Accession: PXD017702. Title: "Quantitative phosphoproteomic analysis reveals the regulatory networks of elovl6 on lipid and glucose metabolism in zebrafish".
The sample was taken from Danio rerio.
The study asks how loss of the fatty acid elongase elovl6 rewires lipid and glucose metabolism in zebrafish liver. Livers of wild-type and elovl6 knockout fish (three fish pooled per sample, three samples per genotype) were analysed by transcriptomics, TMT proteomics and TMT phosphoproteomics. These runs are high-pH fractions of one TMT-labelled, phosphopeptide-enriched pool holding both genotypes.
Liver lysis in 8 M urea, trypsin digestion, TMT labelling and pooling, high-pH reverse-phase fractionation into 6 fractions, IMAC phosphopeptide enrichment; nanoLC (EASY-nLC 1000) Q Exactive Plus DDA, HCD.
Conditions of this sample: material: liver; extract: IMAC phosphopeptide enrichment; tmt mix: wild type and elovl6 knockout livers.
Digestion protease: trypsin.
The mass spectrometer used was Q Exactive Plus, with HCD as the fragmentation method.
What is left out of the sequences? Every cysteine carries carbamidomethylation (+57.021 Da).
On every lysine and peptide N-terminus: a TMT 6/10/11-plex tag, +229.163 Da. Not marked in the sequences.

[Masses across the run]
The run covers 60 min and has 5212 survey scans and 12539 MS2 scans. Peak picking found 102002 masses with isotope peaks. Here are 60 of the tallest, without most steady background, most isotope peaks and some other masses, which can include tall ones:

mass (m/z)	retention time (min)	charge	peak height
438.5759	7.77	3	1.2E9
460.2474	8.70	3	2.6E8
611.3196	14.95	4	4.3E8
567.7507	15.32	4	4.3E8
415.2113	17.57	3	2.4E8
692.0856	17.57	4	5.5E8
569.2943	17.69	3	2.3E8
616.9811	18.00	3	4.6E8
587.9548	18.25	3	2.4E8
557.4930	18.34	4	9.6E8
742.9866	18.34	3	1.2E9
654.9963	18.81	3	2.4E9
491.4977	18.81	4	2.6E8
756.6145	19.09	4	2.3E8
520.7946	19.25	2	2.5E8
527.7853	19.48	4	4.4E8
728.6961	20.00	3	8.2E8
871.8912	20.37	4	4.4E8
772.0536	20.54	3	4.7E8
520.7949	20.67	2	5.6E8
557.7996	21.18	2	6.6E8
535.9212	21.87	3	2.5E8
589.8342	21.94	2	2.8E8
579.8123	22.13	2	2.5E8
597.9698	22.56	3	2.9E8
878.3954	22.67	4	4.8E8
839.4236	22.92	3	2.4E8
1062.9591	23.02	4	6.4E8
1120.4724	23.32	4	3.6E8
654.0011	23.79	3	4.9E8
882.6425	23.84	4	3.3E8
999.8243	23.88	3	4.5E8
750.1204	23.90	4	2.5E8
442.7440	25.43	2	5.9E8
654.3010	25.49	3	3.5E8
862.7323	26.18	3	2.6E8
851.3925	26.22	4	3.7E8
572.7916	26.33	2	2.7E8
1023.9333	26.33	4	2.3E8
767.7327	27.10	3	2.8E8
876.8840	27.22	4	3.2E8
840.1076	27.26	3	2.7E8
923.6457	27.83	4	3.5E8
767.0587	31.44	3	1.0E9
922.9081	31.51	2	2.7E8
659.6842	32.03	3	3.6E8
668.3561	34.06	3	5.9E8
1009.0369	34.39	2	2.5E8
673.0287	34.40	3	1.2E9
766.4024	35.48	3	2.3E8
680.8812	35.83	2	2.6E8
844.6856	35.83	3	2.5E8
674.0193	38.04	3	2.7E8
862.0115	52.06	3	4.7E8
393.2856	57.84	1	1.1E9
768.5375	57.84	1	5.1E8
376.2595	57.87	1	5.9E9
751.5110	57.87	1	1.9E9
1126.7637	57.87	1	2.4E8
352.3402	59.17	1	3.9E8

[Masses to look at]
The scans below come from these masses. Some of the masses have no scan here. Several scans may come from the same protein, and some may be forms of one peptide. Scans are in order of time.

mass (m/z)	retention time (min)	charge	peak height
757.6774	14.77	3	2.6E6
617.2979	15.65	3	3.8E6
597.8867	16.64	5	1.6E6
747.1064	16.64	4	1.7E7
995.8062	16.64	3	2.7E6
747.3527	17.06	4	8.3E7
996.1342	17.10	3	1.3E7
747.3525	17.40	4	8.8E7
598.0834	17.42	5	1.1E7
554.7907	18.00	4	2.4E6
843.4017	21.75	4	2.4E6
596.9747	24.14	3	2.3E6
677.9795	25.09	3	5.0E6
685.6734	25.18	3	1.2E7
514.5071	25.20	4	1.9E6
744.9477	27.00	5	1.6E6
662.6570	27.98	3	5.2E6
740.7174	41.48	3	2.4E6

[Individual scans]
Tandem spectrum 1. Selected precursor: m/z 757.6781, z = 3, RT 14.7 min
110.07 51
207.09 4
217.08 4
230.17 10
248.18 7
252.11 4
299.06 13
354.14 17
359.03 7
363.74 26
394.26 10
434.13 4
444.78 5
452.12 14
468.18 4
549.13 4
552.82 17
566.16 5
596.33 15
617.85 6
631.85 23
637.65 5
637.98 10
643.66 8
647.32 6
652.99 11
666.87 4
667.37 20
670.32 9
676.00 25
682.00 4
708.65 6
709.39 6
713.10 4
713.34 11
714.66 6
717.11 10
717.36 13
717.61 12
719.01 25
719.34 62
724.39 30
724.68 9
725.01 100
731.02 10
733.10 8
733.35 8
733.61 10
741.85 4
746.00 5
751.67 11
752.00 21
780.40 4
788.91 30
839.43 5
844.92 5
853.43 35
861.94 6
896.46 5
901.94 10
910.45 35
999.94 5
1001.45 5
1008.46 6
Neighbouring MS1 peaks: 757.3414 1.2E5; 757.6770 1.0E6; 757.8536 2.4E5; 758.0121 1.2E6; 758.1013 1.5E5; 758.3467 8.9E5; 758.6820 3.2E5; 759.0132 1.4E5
Ion assignments: y3 +HS[+79.9663]E at 452.12, y4 +N at 566.16, b3²⁺ +AKE at 394.26, b4²⁺ +T at 444.78, b6²⁺ +SE at 552.82, b7²⁺ +S at 596.33, b8²⁺ +A at 631.85, b9²⁺ +A at 667.37, b10²⁺ +N at 724.39, b11²⁺ +E at 788.91, b12²⁺ +E at 853.43, b13²⁺ +N at 910.45, y2-H3PO4 at 217.08, y3-H3PO4 at 354.14, y4-H3PO4 at 468.18, y4-NH3 at 549.13, b11-NH3²⁺ at 780.40, b12-NH3²⁺ at 844.92, b13-NH3²⁺ at 901.94, p-H3PO4³⁺ at 725.01, p-H2O³⁺ at 751.67, p-NH3³⁺ at 752.00, internal NH at 252.11, imm(H) at 110.07, tag ion at 230.17
Peptide matches:
1. AKETSESAANEENHS[+79.9663]E	0.99
Source protein: High mobility group nucleosome-binding domain 6 (hmgn6, E7FFT5)

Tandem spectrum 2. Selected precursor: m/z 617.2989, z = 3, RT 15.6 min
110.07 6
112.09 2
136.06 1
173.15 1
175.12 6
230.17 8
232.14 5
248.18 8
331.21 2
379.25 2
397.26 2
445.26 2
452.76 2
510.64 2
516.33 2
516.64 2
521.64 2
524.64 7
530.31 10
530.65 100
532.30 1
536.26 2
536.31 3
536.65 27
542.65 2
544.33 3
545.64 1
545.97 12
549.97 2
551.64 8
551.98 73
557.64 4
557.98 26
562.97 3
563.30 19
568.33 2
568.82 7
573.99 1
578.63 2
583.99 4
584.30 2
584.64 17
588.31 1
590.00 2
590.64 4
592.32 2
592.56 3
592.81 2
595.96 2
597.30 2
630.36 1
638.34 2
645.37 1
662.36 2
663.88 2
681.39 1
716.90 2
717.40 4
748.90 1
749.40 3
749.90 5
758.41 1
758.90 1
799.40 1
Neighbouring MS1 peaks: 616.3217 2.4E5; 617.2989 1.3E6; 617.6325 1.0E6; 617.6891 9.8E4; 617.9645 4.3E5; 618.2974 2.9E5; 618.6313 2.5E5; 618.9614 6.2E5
Ion assignments: y1 +R at 175.12, y2 +G at 232.14, y3 +V at 331.21, b3 +AGS at 445.26, b4 +V at 544.33, b5 +H at 681.39, y5-H3PO4²⁺ at 379.25, y6-H3PO4²⁺ at 452.76, y7-H3PO4²⁺ at 536.26, a4 at 516.33, p-H3PO4³⁺ at 584.64, p-CH4SO³⁺ at 595.96, imm(H) at 110.07, imm(R-NH3) at 112.09, tag ion at 230.17
Peptide matches:
1. AGSVHS[+79.9663]M[+15.9949]KS[+79.9663]VGR	0.90
Source protein: Plakophilin 3b (pkp3b, F1QWE6)

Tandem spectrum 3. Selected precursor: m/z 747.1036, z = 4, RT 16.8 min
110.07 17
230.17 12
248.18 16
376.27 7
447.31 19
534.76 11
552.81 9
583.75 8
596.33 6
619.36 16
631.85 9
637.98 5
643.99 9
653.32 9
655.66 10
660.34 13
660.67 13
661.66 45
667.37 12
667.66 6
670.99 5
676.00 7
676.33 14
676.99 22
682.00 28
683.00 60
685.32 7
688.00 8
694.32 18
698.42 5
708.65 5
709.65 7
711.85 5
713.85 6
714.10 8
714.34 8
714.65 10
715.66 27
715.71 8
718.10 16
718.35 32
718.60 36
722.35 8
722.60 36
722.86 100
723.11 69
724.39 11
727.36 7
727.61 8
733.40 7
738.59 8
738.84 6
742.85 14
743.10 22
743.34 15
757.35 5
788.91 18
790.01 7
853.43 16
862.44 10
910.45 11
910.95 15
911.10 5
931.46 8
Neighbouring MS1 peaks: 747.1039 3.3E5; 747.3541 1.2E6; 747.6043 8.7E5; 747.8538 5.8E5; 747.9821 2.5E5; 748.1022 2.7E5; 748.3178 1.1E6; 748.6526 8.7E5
Relative to scan 1, this peptide measures about 714.37 Da heavier. Shared peaks include scan 1's b6²⁺, b7²⁺, b8²⁺, b9²⁺, b10²⁺, b11²⁺, b12²⁺ and b13²⁺.
Ion assignments: y1 +K at 376.27, y2 +A at 447.31, y4 +GD at 619.36, y5 +N at 733.40, y6 +E at 862.44, y8²⁺ +HS[+79.9663] at 583.75, b6²⁺ at 552.81, b7²⁺ +S at 596.33, b8²⁺ +A at 631.85, b9²⁺ +A at 667.37, b10²⁺ +N at 724.39, b11²⁺ +E at 788.91, b12²⁺ +E at 853.43, b13²⁺ +N at 910.45, b15³⁺ +HS[+79.9663] at 708.65, y7-H3PO4 at 931.46, y8-H3PO4²⁺ at 534.76, p-H3PO4⁴⁺ at 722.60, p-NH3⁴⁺ at 742.85, imm(H) at 110.07, tag ion at 230.17, p-H3PO4⁴⁺ isotope at 722.86, p-H3PO4⁴⁺ 2nd isotope at 723.11, p-NH3⁴⁺ isotope at 743.10, p-NH3⁴⁺ 2nd isotope at 743.34, b13²⁺ isotope at 910.95
Peptide matches:
1. AKETSESAANEENHS[+79.9663]ENGDAK	0.99
Source protein: High mobility group nucleosome-binding domain 6 (hmgn6, E7FFT5)

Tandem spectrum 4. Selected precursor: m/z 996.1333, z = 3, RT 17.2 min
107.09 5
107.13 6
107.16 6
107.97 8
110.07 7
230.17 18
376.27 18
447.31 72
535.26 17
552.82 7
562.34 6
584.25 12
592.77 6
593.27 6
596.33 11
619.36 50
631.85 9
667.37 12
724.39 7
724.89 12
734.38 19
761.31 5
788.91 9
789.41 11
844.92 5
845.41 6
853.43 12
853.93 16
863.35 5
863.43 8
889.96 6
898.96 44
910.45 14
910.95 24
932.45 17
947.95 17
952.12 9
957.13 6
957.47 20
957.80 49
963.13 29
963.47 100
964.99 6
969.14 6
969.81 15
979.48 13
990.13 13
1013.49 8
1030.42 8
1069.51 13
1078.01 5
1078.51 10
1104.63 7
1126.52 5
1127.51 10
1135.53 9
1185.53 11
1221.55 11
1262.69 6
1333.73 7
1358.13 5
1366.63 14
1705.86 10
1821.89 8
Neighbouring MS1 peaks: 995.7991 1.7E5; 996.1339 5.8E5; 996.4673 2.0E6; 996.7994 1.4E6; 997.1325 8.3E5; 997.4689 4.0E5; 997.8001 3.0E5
Against scan 3, the neutral mass is about 0.99 Da heavier. Recurring here: scan 3's b9²⁺, b10²⁺, b11²⁺, b12²⁺, b13²⁺, y1, y2 and y4. Shifted by that mass, divided by the ion's charge: scan 3's y5 to 734.38, y6 to 863.43, y8²⁺ to 584.25.
Ion assignments: y1 +K at 376.27, y2 +A at 447.31, y3 +D at 562.34, y4 +G at 619.36, y5 +N[+0.9840] at 734.38, y6 +E at 863.43, y7 +S[+79.9663] at 1030.42, y8²⁺ +H at 584.25, b6 at 1104.63, b6²⁺ at 552.82, b7²⁺ +S at 596.33, b8 +A at 1262.69, b8²⁺ at 631.85, b9 +A at 1333.73, b9²⁺ at 667.37, b10²⁺ +N at 724.39, b11²⁺ +E at 788.91, b12 +E at 1705.86, b12²⁺ at 853.43, b13²⁺ +N at 910.45, y6-H2O at 845.41, y7-H3PO4 at 932.45, y8-H3PO4 at 1069.51, y8-H3PO4²⁺ at 535.26, y11-H2O²⁺ at 761.31, b12-NH3²⁺ at 844.92, b15-H3PO4²⁺ at 1013.49, b16-H3PO4²⁺ at 1078.01, b17-H3PO4²⁺ at 1135.53, b19-H3PO4²⁺ at 1221.55, p-H3PO4³⁺ at 963.47, p-H2O³⁺ at 990.13, imm(H) at 110.07, tag ion at 230.17, b11²⁺ isotope at 789.41, b12²⁺ isotope at 853.93, b16-H3PO4²⁺ isotope at 1078.51
Peptide matches:
1. AKETSESAANEENHS[+79.9663]EN[+0.9840]GDAK	0.90
Source protein: High mobility group nucleosome-binding domain 6 (hmgn6, E7FFT5)

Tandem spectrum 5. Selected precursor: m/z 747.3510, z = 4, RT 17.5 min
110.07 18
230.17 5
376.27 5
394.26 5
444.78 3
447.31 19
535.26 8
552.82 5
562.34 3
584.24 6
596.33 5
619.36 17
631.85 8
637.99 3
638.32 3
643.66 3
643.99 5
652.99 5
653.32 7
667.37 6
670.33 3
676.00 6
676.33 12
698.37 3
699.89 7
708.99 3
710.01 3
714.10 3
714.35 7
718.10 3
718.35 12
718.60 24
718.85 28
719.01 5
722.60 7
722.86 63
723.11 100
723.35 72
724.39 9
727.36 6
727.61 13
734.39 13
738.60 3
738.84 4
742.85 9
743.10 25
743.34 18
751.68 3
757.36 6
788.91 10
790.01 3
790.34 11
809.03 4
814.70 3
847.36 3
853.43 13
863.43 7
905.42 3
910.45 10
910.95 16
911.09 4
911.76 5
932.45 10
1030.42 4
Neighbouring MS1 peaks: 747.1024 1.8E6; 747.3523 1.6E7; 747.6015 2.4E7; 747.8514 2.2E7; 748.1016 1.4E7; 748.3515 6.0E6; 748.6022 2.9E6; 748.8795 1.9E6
Same neutral mass as scan 4, in a different charge state and at about the same time. The peaks in common include that scan's y1, y2, y3, y4, y5, y6, y7 and y8²⁺.
Ion assignments: y1 +K at 376.27, y2 +A at 447.31, y3 +D at 562.34, y4 +G at 619.36, y5 +N[+0.9840] at 734.39, y6 +E at 863.43, y7 +S[+79.9663] at 1030.42, y8²⁺ +H at 584.24, b3²⁺ +AKE at 394.26, b4²⁺ +T at 444.78, b6²⁺ +SE at 552.82, b7²⁺ +S at 596.33, b8²⁺ +A at 631.85, b9²⁺ +A at 667.37, b10²⁺ +N at 724.39, b11²⁺ +E at 788.91, b12²⁺ +E at 853.43, b13²⁺ +N at 910.45, b14³⁺ +H at 652.99, b17³⁺ +S[+79.9663]EN[+0.9840] at 790.01, b19³⁺ +GD at 847.36, y7-H3PO4 at 932.45, y8-H3PO4²⁺ at 535.26, p-H3PO4⁴⁺ at 722.86, p-H2O⁴⁺ at 742.85, p-NH3⁴⁺ at 743.10, imm(H) at 110.07, tag ion at 230.17, b14³⁺ isotope at 653.32, p-H3PO4⁴⁺ isotope at 723.11, p-H3PO4⁴⁺ 2nd isotope at 723.35, p-NH3⁴⁺ isotope at 743.34, b13²⁺ isotope at 910.95
Peptide matches:
1. AKETSESAANEENHS[+79.9663]EN[+0.9840]GDAK	0.90
Source protein: High mobility group nucleosome-binding domain 6 (hmgn6, E7FFT5)

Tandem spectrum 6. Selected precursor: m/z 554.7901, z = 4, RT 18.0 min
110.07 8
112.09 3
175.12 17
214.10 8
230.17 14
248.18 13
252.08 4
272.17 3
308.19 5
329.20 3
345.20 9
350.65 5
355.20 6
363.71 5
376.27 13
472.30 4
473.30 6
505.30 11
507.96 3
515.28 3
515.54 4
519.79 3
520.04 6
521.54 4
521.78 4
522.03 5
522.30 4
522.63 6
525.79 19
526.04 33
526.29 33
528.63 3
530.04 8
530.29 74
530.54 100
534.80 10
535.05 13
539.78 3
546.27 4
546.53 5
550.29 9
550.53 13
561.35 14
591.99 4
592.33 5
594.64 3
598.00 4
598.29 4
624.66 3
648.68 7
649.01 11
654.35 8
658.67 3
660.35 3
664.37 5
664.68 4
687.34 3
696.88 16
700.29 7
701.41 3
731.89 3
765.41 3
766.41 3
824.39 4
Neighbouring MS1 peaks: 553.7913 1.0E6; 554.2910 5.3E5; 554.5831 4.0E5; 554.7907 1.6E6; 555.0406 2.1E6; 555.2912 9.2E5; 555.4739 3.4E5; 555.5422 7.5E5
Ion assignments: y1 +R at 175.12, y4 +YPY at 598.29, y12³⁺ at 624.66, b1 +D at 345.20, b3²⁺ +RR at 329.20, b4 +S[+79.9663] at 824.39, b7²⁺ +PNK at 696.88, b10³⁺ +PEY at 594.64, b4-H3PO4²⁺ at 363.71, a2 at 473.30, p-H3PO4⁴⁺ at 530.29, p-H2O⁴⁺ at 550.29, p-NH3⁴⁺ at 550.53, imm(R-NH3) at 112.09, tag ion at 230.17, p-H3PO4⁴⁺ isotope at 530.54
Peptide matches:
1. DRRS[+79.9663]PNKPEYPYR	0.99
Source protein: BTB/POZ domain-containing protein 7 isoform X1 (btbd7, A0AC58I4I5)

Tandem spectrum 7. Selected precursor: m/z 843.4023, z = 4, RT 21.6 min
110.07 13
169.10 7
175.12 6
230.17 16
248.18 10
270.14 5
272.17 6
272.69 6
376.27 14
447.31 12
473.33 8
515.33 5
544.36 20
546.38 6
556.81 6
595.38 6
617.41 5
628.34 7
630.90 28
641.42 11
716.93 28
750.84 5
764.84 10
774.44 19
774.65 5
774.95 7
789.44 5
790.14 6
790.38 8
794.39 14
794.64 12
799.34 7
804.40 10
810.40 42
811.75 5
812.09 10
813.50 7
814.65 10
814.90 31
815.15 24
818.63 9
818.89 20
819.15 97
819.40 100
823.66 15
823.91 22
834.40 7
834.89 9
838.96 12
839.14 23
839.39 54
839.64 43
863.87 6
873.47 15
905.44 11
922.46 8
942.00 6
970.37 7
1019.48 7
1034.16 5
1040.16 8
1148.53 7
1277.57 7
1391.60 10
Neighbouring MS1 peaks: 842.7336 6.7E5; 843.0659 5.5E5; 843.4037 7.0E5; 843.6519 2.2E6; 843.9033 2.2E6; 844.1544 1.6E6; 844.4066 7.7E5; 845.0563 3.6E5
Ion assignments: y1 +K at 376.27, y2 +A at 447.31, y3 +V at 546.38, y4 +A at 617.41, y7²⁺ +KTN at 595.38, y8²⁺ +A at 630.90, y10²⁺ +GD at 716.93, b6 at 834.40, b7 +A at 905.44, b8 +N at 1019.48, b9 +E at 1148.53, b10 +E at 1277.57, b11 +N at 1391.60, b12²⁺ +H at 764.84, b13-H3PO4²⁺ at 799.34, b14-H3PO4²⁺ at 863.87, p-NH3⁴⁺ at 839.14, imm(H) at 110.07, tag ion at 230.17, p-NH3⁴⁺ isotope at 839.39, p-NH3⁴⁺ 2nd isotope at 839.64
Peptide matches:
1. ETSESAANEENHS[+79.9663]ENGDAKTNAVAK	0.99
Source protein: High mobility group nucleosome-binding domain 6 (hmgn6, E7FFT5)

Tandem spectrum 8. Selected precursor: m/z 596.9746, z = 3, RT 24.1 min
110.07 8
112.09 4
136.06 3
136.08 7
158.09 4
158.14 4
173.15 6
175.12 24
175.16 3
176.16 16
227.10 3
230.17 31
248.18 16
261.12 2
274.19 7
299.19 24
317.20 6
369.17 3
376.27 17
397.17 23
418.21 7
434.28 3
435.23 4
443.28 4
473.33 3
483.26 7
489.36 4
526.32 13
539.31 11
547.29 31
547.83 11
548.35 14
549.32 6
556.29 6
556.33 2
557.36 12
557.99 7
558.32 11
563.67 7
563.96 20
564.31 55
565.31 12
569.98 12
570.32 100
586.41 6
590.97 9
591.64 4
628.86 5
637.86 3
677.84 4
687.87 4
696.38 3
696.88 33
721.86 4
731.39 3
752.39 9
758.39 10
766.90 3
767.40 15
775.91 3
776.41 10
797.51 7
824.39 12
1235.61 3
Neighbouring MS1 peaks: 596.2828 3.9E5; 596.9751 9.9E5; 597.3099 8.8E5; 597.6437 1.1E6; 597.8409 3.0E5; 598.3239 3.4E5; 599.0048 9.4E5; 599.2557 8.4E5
Relative to scan 6, this peptide measures about 427.23 Da lighter. Recurring here: scan 6's y1. Shifted by that mass, divided by the ion's charge: that scan's b4 to 397.17 (b1 here), b7²⁺ to 483.26 (b4²⁺ here).
Ion assignments: y1 +R at 175.12, y3 +PY at 435.23, y6 +PEY at 824.39, y9²⁺ +PNK at 696.88, b1 +S[+79.9663] at 397.17, b4²⁺ +PNK at 483.26, b7²⁺ +PEY at 677.84, y1-NH3 at 158.09, y3-NH3 at 418.21, y9-H2O²⁺ at 687.87, b4-H3PO4²⁺ at 434.28, b7-H3PO4²⁺ at 628.86, a1 at 369.17, p-H3PO4³⁺ at 564.31, p-H2O³⁺ at 590.97, imm(R-NH3) at 112.09, imm(Y) at 136.08, tag ion at 230.17
Peptide matches:
1. S[+79.9663]PNKPEYPYR	0.90
Source protein: BTB/POZ domain-containing protein 7 isoform X1 (btbd7, A0AC58I4I5)

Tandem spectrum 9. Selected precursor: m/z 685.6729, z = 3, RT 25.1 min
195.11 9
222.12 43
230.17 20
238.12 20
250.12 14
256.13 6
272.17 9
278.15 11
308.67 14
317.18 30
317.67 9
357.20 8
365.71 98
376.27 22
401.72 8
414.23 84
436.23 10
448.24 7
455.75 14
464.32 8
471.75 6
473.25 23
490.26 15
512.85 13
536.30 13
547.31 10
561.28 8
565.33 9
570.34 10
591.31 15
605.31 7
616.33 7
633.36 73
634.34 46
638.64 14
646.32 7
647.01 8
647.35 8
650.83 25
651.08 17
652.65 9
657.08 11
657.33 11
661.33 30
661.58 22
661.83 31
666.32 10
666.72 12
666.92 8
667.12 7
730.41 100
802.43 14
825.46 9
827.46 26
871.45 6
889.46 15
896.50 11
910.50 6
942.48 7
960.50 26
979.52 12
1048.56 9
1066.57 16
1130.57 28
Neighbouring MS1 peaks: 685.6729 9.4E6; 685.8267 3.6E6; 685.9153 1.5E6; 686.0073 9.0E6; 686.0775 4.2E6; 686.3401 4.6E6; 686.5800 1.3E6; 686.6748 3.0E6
Ion assignments: y1 +K at 376.27, y2 +C at 536.30, y3 +P at 633.36, y3²⁺ at 317.18, y4 +P at 730.41, y4²⁺ at 365.71, y5 +P at 827.46, y5²⁺ at 414.23, b2 +AM[+15.9949] at 448.24, b3 +V at 547.31, b4 +S at 634.34, b6 +PA at 802.43, b7 +S at 889.46, b8 +A at 960.50, y3-NH3²⁺ at 308.67, y4-NH3²⁺ at 357.20, y6-H3PO4 at 910.50, y6-H3PO4²⁺ at 455.75, b4-CH4SO at 570.34, b4-H2O at 616.33, b7-CH4SO at 825.46, b7-H2O at 871.45, b8-CH4SO at 896.50, b8-H2O at 942.48, b10-H3PO4 at 1130.57, internal PP at 195.11, internal SPA-H2O at 238.12, internal SPA at 256.13, tag ion at 230.17
Peptide matches:
1. AM[+15.9949]VSPASAST[+79.9663]PPPCK	0.90
2. AM[+15.9949]VSPASAS[+79.9663]TPPPCK	0.10
Source protein: Eukaryotic translation initiation factor 4 gamma 1a isoform X1 (eif4g1a, A0A8M3B020)

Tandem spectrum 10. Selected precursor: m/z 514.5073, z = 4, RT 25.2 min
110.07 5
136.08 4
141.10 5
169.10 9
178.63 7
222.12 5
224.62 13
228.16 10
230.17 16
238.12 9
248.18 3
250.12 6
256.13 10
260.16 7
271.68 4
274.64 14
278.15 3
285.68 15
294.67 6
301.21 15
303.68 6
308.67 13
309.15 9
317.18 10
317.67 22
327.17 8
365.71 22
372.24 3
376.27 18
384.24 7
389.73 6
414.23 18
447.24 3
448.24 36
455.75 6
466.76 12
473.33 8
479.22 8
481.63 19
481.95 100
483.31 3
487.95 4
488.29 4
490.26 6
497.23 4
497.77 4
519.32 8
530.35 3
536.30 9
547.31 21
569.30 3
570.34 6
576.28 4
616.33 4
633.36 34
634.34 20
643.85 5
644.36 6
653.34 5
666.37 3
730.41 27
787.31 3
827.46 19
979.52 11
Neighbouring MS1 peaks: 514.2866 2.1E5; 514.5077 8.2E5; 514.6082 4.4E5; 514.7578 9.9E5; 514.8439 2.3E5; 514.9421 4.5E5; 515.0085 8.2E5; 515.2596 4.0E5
The same neutral mass as scan 9, in a different charge state and at about the same time. The peaks in common include that scan's y1, y2, y3, y3²⁺, y4, y4²⁺, y5 and y5²⁺.
Ion assignments: y1 +K at 376.27, y2 +C at 536.30, y3 +P at 633.36, y3²⁺ at 317.18, y4 +P at 730.41, y4²⁺ at 365.71, y5 +P at 827.46, y5²⁺ at 414.23, b1 +A at 301.21, b2 +M[+15.9949] at 448.24, b3 +V at 547.31, b4 +S at 634.34, y3-NH3²⁺ at 308.67, y6-H3PO4²⁺ at 455.75, b2-CH4SO at 384.24, b3-CH4SO at 483.31, b4-CH4SO at 570.34, b4-H2O at 616.33, a3 at 519.32, internal SPA-H2O at 238.12, internal SPA at 256.13, internal PASA at 327.17, tag ion at 230.17
Peptide matches:
1. AM[+15.9949]VSPASAST[+79.9663]PPPCK	0.70
2. AM[+15.9949]VSPAS[+79.9663]ASTPPPCK	0.15
3. AM[+15.9949]VSPASAS[+79.9663]TPPPCK	0.10
Source protein: Eukaryotic translation initiation factor 4 gamma 1a isoform X1 (eif4g1a, A0A8M3B020)

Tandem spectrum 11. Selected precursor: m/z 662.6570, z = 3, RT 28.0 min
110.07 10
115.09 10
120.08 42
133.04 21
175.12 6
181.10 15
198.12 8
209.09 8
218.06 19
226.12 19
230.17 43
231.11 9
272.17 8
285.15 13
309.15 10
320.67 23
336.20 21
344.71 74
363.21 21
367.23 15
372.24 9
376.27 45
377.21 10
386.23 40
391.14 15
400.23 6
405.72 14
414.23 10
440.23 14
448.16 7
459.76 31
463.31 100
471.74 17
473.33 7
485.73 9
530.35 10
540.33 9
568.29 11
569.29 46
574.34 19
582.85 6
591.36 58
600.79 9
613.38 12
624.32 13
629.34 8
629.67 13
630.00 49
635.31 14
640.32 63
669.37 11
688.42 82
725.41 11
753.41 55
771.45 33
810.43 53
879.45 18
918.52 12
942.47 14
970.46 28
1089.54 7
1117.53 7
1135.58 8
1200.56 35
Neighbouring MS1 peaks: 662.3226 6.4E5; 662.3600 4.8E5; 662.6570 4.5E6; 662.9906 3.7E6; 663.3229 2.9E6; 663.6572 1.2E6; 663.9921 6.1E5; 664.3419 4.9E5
Ion assignments: y1 +K at 376.27, y2 +S at 463.31, y3 +Q at 591.36, y4 +P at 688.42, y4²⁺ at 344.71, b1 +H at 367.23, b3 +SD at 569.29, b3²⁺ at 285.15, b4 +A at 640.32, b4²⁺ at 320.67, b5 +I at 753.41, b5²⁺ at 377.21, b6 +G at 810.43, b6²⁺ at 405.72, b7 +C at 970.46, b7²⁺ at 485.73, b8 +F at 1117.53, y3-NH3 at 574.34, y4-NH3²⁺ at 336.20, y5-H3PO4 at 771.45, y5-H3PO4²⁺ at 386.23, y6-H3PO4 at 918.52, y6-H3PO4²⁺ at 459.76, y8-H3PO4 at 1135.58, y8-H3PO4²⁺ at 568.29, b9-H3PO4 at 1200.56, b9-H3PO4²⁺ at 600.79, a5 at 725.41, a7 at 942.47, a8 at 1089.54, p-H3PO4³⁺ at 630.00, internal PQ-CO at 198.12, internal GC at 218.06, internal PQ at 226.12, imm(H) at 110.07, imm(F) at 120.08, imm(C(cam)) at 133.04, tag ion at 230.17
Peptide matches:
1. HSDAIGCFT[+79.9663]PQSK	0.99
Source protein: Plakophilin 3b (pkp3b, F1QWE6)

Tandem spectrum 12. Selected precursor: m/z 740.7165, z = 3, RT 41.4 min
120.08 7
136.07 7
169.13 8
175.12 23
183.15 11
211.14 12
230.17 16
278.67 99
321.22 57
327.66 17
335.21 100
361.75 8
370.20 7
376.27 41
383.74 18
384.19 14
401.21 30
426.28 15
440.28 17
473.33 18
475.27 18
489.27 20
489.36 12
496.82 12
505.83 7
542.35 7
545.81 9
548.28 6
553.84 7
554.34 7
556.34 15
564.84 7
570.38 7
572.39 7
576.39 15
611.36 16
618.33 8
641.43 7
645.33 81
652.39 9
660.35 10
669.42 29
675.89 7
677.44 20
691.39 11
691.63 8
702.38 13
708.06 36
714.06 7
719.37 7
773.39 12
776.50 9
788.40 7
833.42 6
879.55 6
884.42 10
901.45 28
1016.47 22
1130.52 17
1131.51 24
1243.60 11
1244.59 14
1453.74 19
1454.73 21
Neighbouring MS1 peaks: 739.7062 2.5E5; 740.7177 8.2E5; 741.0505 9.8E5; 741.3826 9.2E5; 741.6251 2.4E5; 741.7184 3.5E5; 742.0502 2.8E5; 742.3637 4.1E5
Ion assignments: y1 +R at 175.12, y3 +PE at 401.21, y4 +F at 548.28, y5 +P at 645.33, y6 +Q at 773.39, y7 +Q at 901.45, y8 +D at 1016.47, y9 +N at 1130.52, y10 +L at 1243.60, y12 +PL at 1453.74, b3²⁺ +RTS[+79.9663] at 327.66, b6²⁺ +IPL at 489.27, b7²⁺ +L at 545.81, b9²⁺ +ND at 660.35, b11²⁺ +QQ at 788.40, y3-NH3 at 384.19, y7-NH3 at 884.42, b3-H3PO4 at 556.34, b3-H3PO4²⁺ at 278.67, b4-H3PO4 at 669.42, b4-H3PO4²⁺ at 335.21, b5-H3PO4²⁺ at 383.74, b6-H3PO4 at 879.55, b6-H3PO4²⁺ at 440.28, b7-H3PO4²⁺ at 496.82, b8-H3PO4²⁺ at 553.84, b9-H3PO4²⁺ at 611.36, p-H3PO4³⁺ at 708.06, internal IP-CO at 183.15, internal IP at 211.14, imm(F) at 120.08, tag ion at 230.17, y10 isotope at 1244.59, y12 isotope at 1454.73
Peptide matches:
1. RTS[+79.9663]IPLLNDQQPFPER	0.90
2. RT[+79.9663]SIPLLNDQQPFPER	0.05
Source protein: Diacylglycerol kinase (dgkza, A0AB32TTI4)

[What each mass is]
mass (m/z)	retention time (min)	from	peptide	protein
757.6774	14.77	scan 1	AKETSESAANEENHS[+79.9663]E	hmgn6
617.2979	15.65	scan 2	AGSVHS[+79.9663]M[+15.9949]KS[+79.9663]VGR	pkp3b
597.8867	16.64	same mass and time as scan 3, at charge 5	AKETSESAANEENHS[+79.9663]ENGDAK	hmgn6
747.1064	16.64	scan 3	AKETSESAANEENHS[+79.9663]ENGDAK	hmgn6
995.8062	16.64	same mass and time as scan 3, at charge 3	AKETSESAANEENHS[+79.9663]ENGDAK	hmgn6
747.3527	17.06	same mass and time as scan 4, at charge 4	AKETSESAANEENHS[+79.9663]EN[+0.9840]GDAK	hmgn6
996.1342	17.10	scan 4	AKETSESAANEENHS[+79.9663]EN[+0.9840]GDAK	hmgn6
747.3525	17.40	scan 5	AKETSESAANEENHS[+79.9663]EN[+0.9840]GDAK	hmgn6
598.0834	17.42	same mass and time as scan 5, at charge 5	AKETSESAANEENHS[+79.9663]EN[+0.9840]GDAK	hmgn6
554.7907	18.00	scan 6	DRRS[+79.9663]PNKPEYPYR	btbd7
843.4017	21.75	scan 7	ETSESAANEENHS[+79.9663]ENGDAKTNAVAK	hmgn6
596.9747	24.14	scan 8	S[+79.9663]PNKPEYPYR	btbd7
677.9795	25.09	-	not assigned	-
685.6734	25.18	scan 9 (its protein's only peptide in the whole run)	AM[+15.9949]VSPASAST[+79.9663]PPPCK (site uncertain)	eif4g1a (rests on one peptide)
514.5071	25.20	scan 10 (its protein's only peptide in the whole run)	AM[+15.9949]VSPASAST[+79.9663]PPPCK (site uncertain)	eif4g1a (rests on one peptide)
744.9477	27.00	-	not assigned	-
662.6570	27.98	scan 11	HSDAIGCFT[+79.9663]PQSK	pkp3b
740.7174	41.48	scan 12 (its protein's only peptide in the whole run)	RTS[+79.9663]IPLLNDQQPFPER (site uncertain)	dgkza (rests on one peptide)

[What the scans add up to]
- Scans 1, 3, 4, 5 and 7: 3 peptides of High mobility group nucleosome-binding domain 6 (hmgn6, E7FFT5). These scans cover residues 56-82 of its 93 residues.
- Scans 2 and 11: 2 peptides of Plakophilin 3b (pkp3b, F1QWE6). These scans cover residues 281-292 and 556-568 of its 791 residues.
- Scans 6 and 8: 2 peptides of BTB/POZ domain-containing protein 7 isoform X1 (btbd7, A0AC58I4I5). These scans cover residues 1061-1073 of its 1077 residues.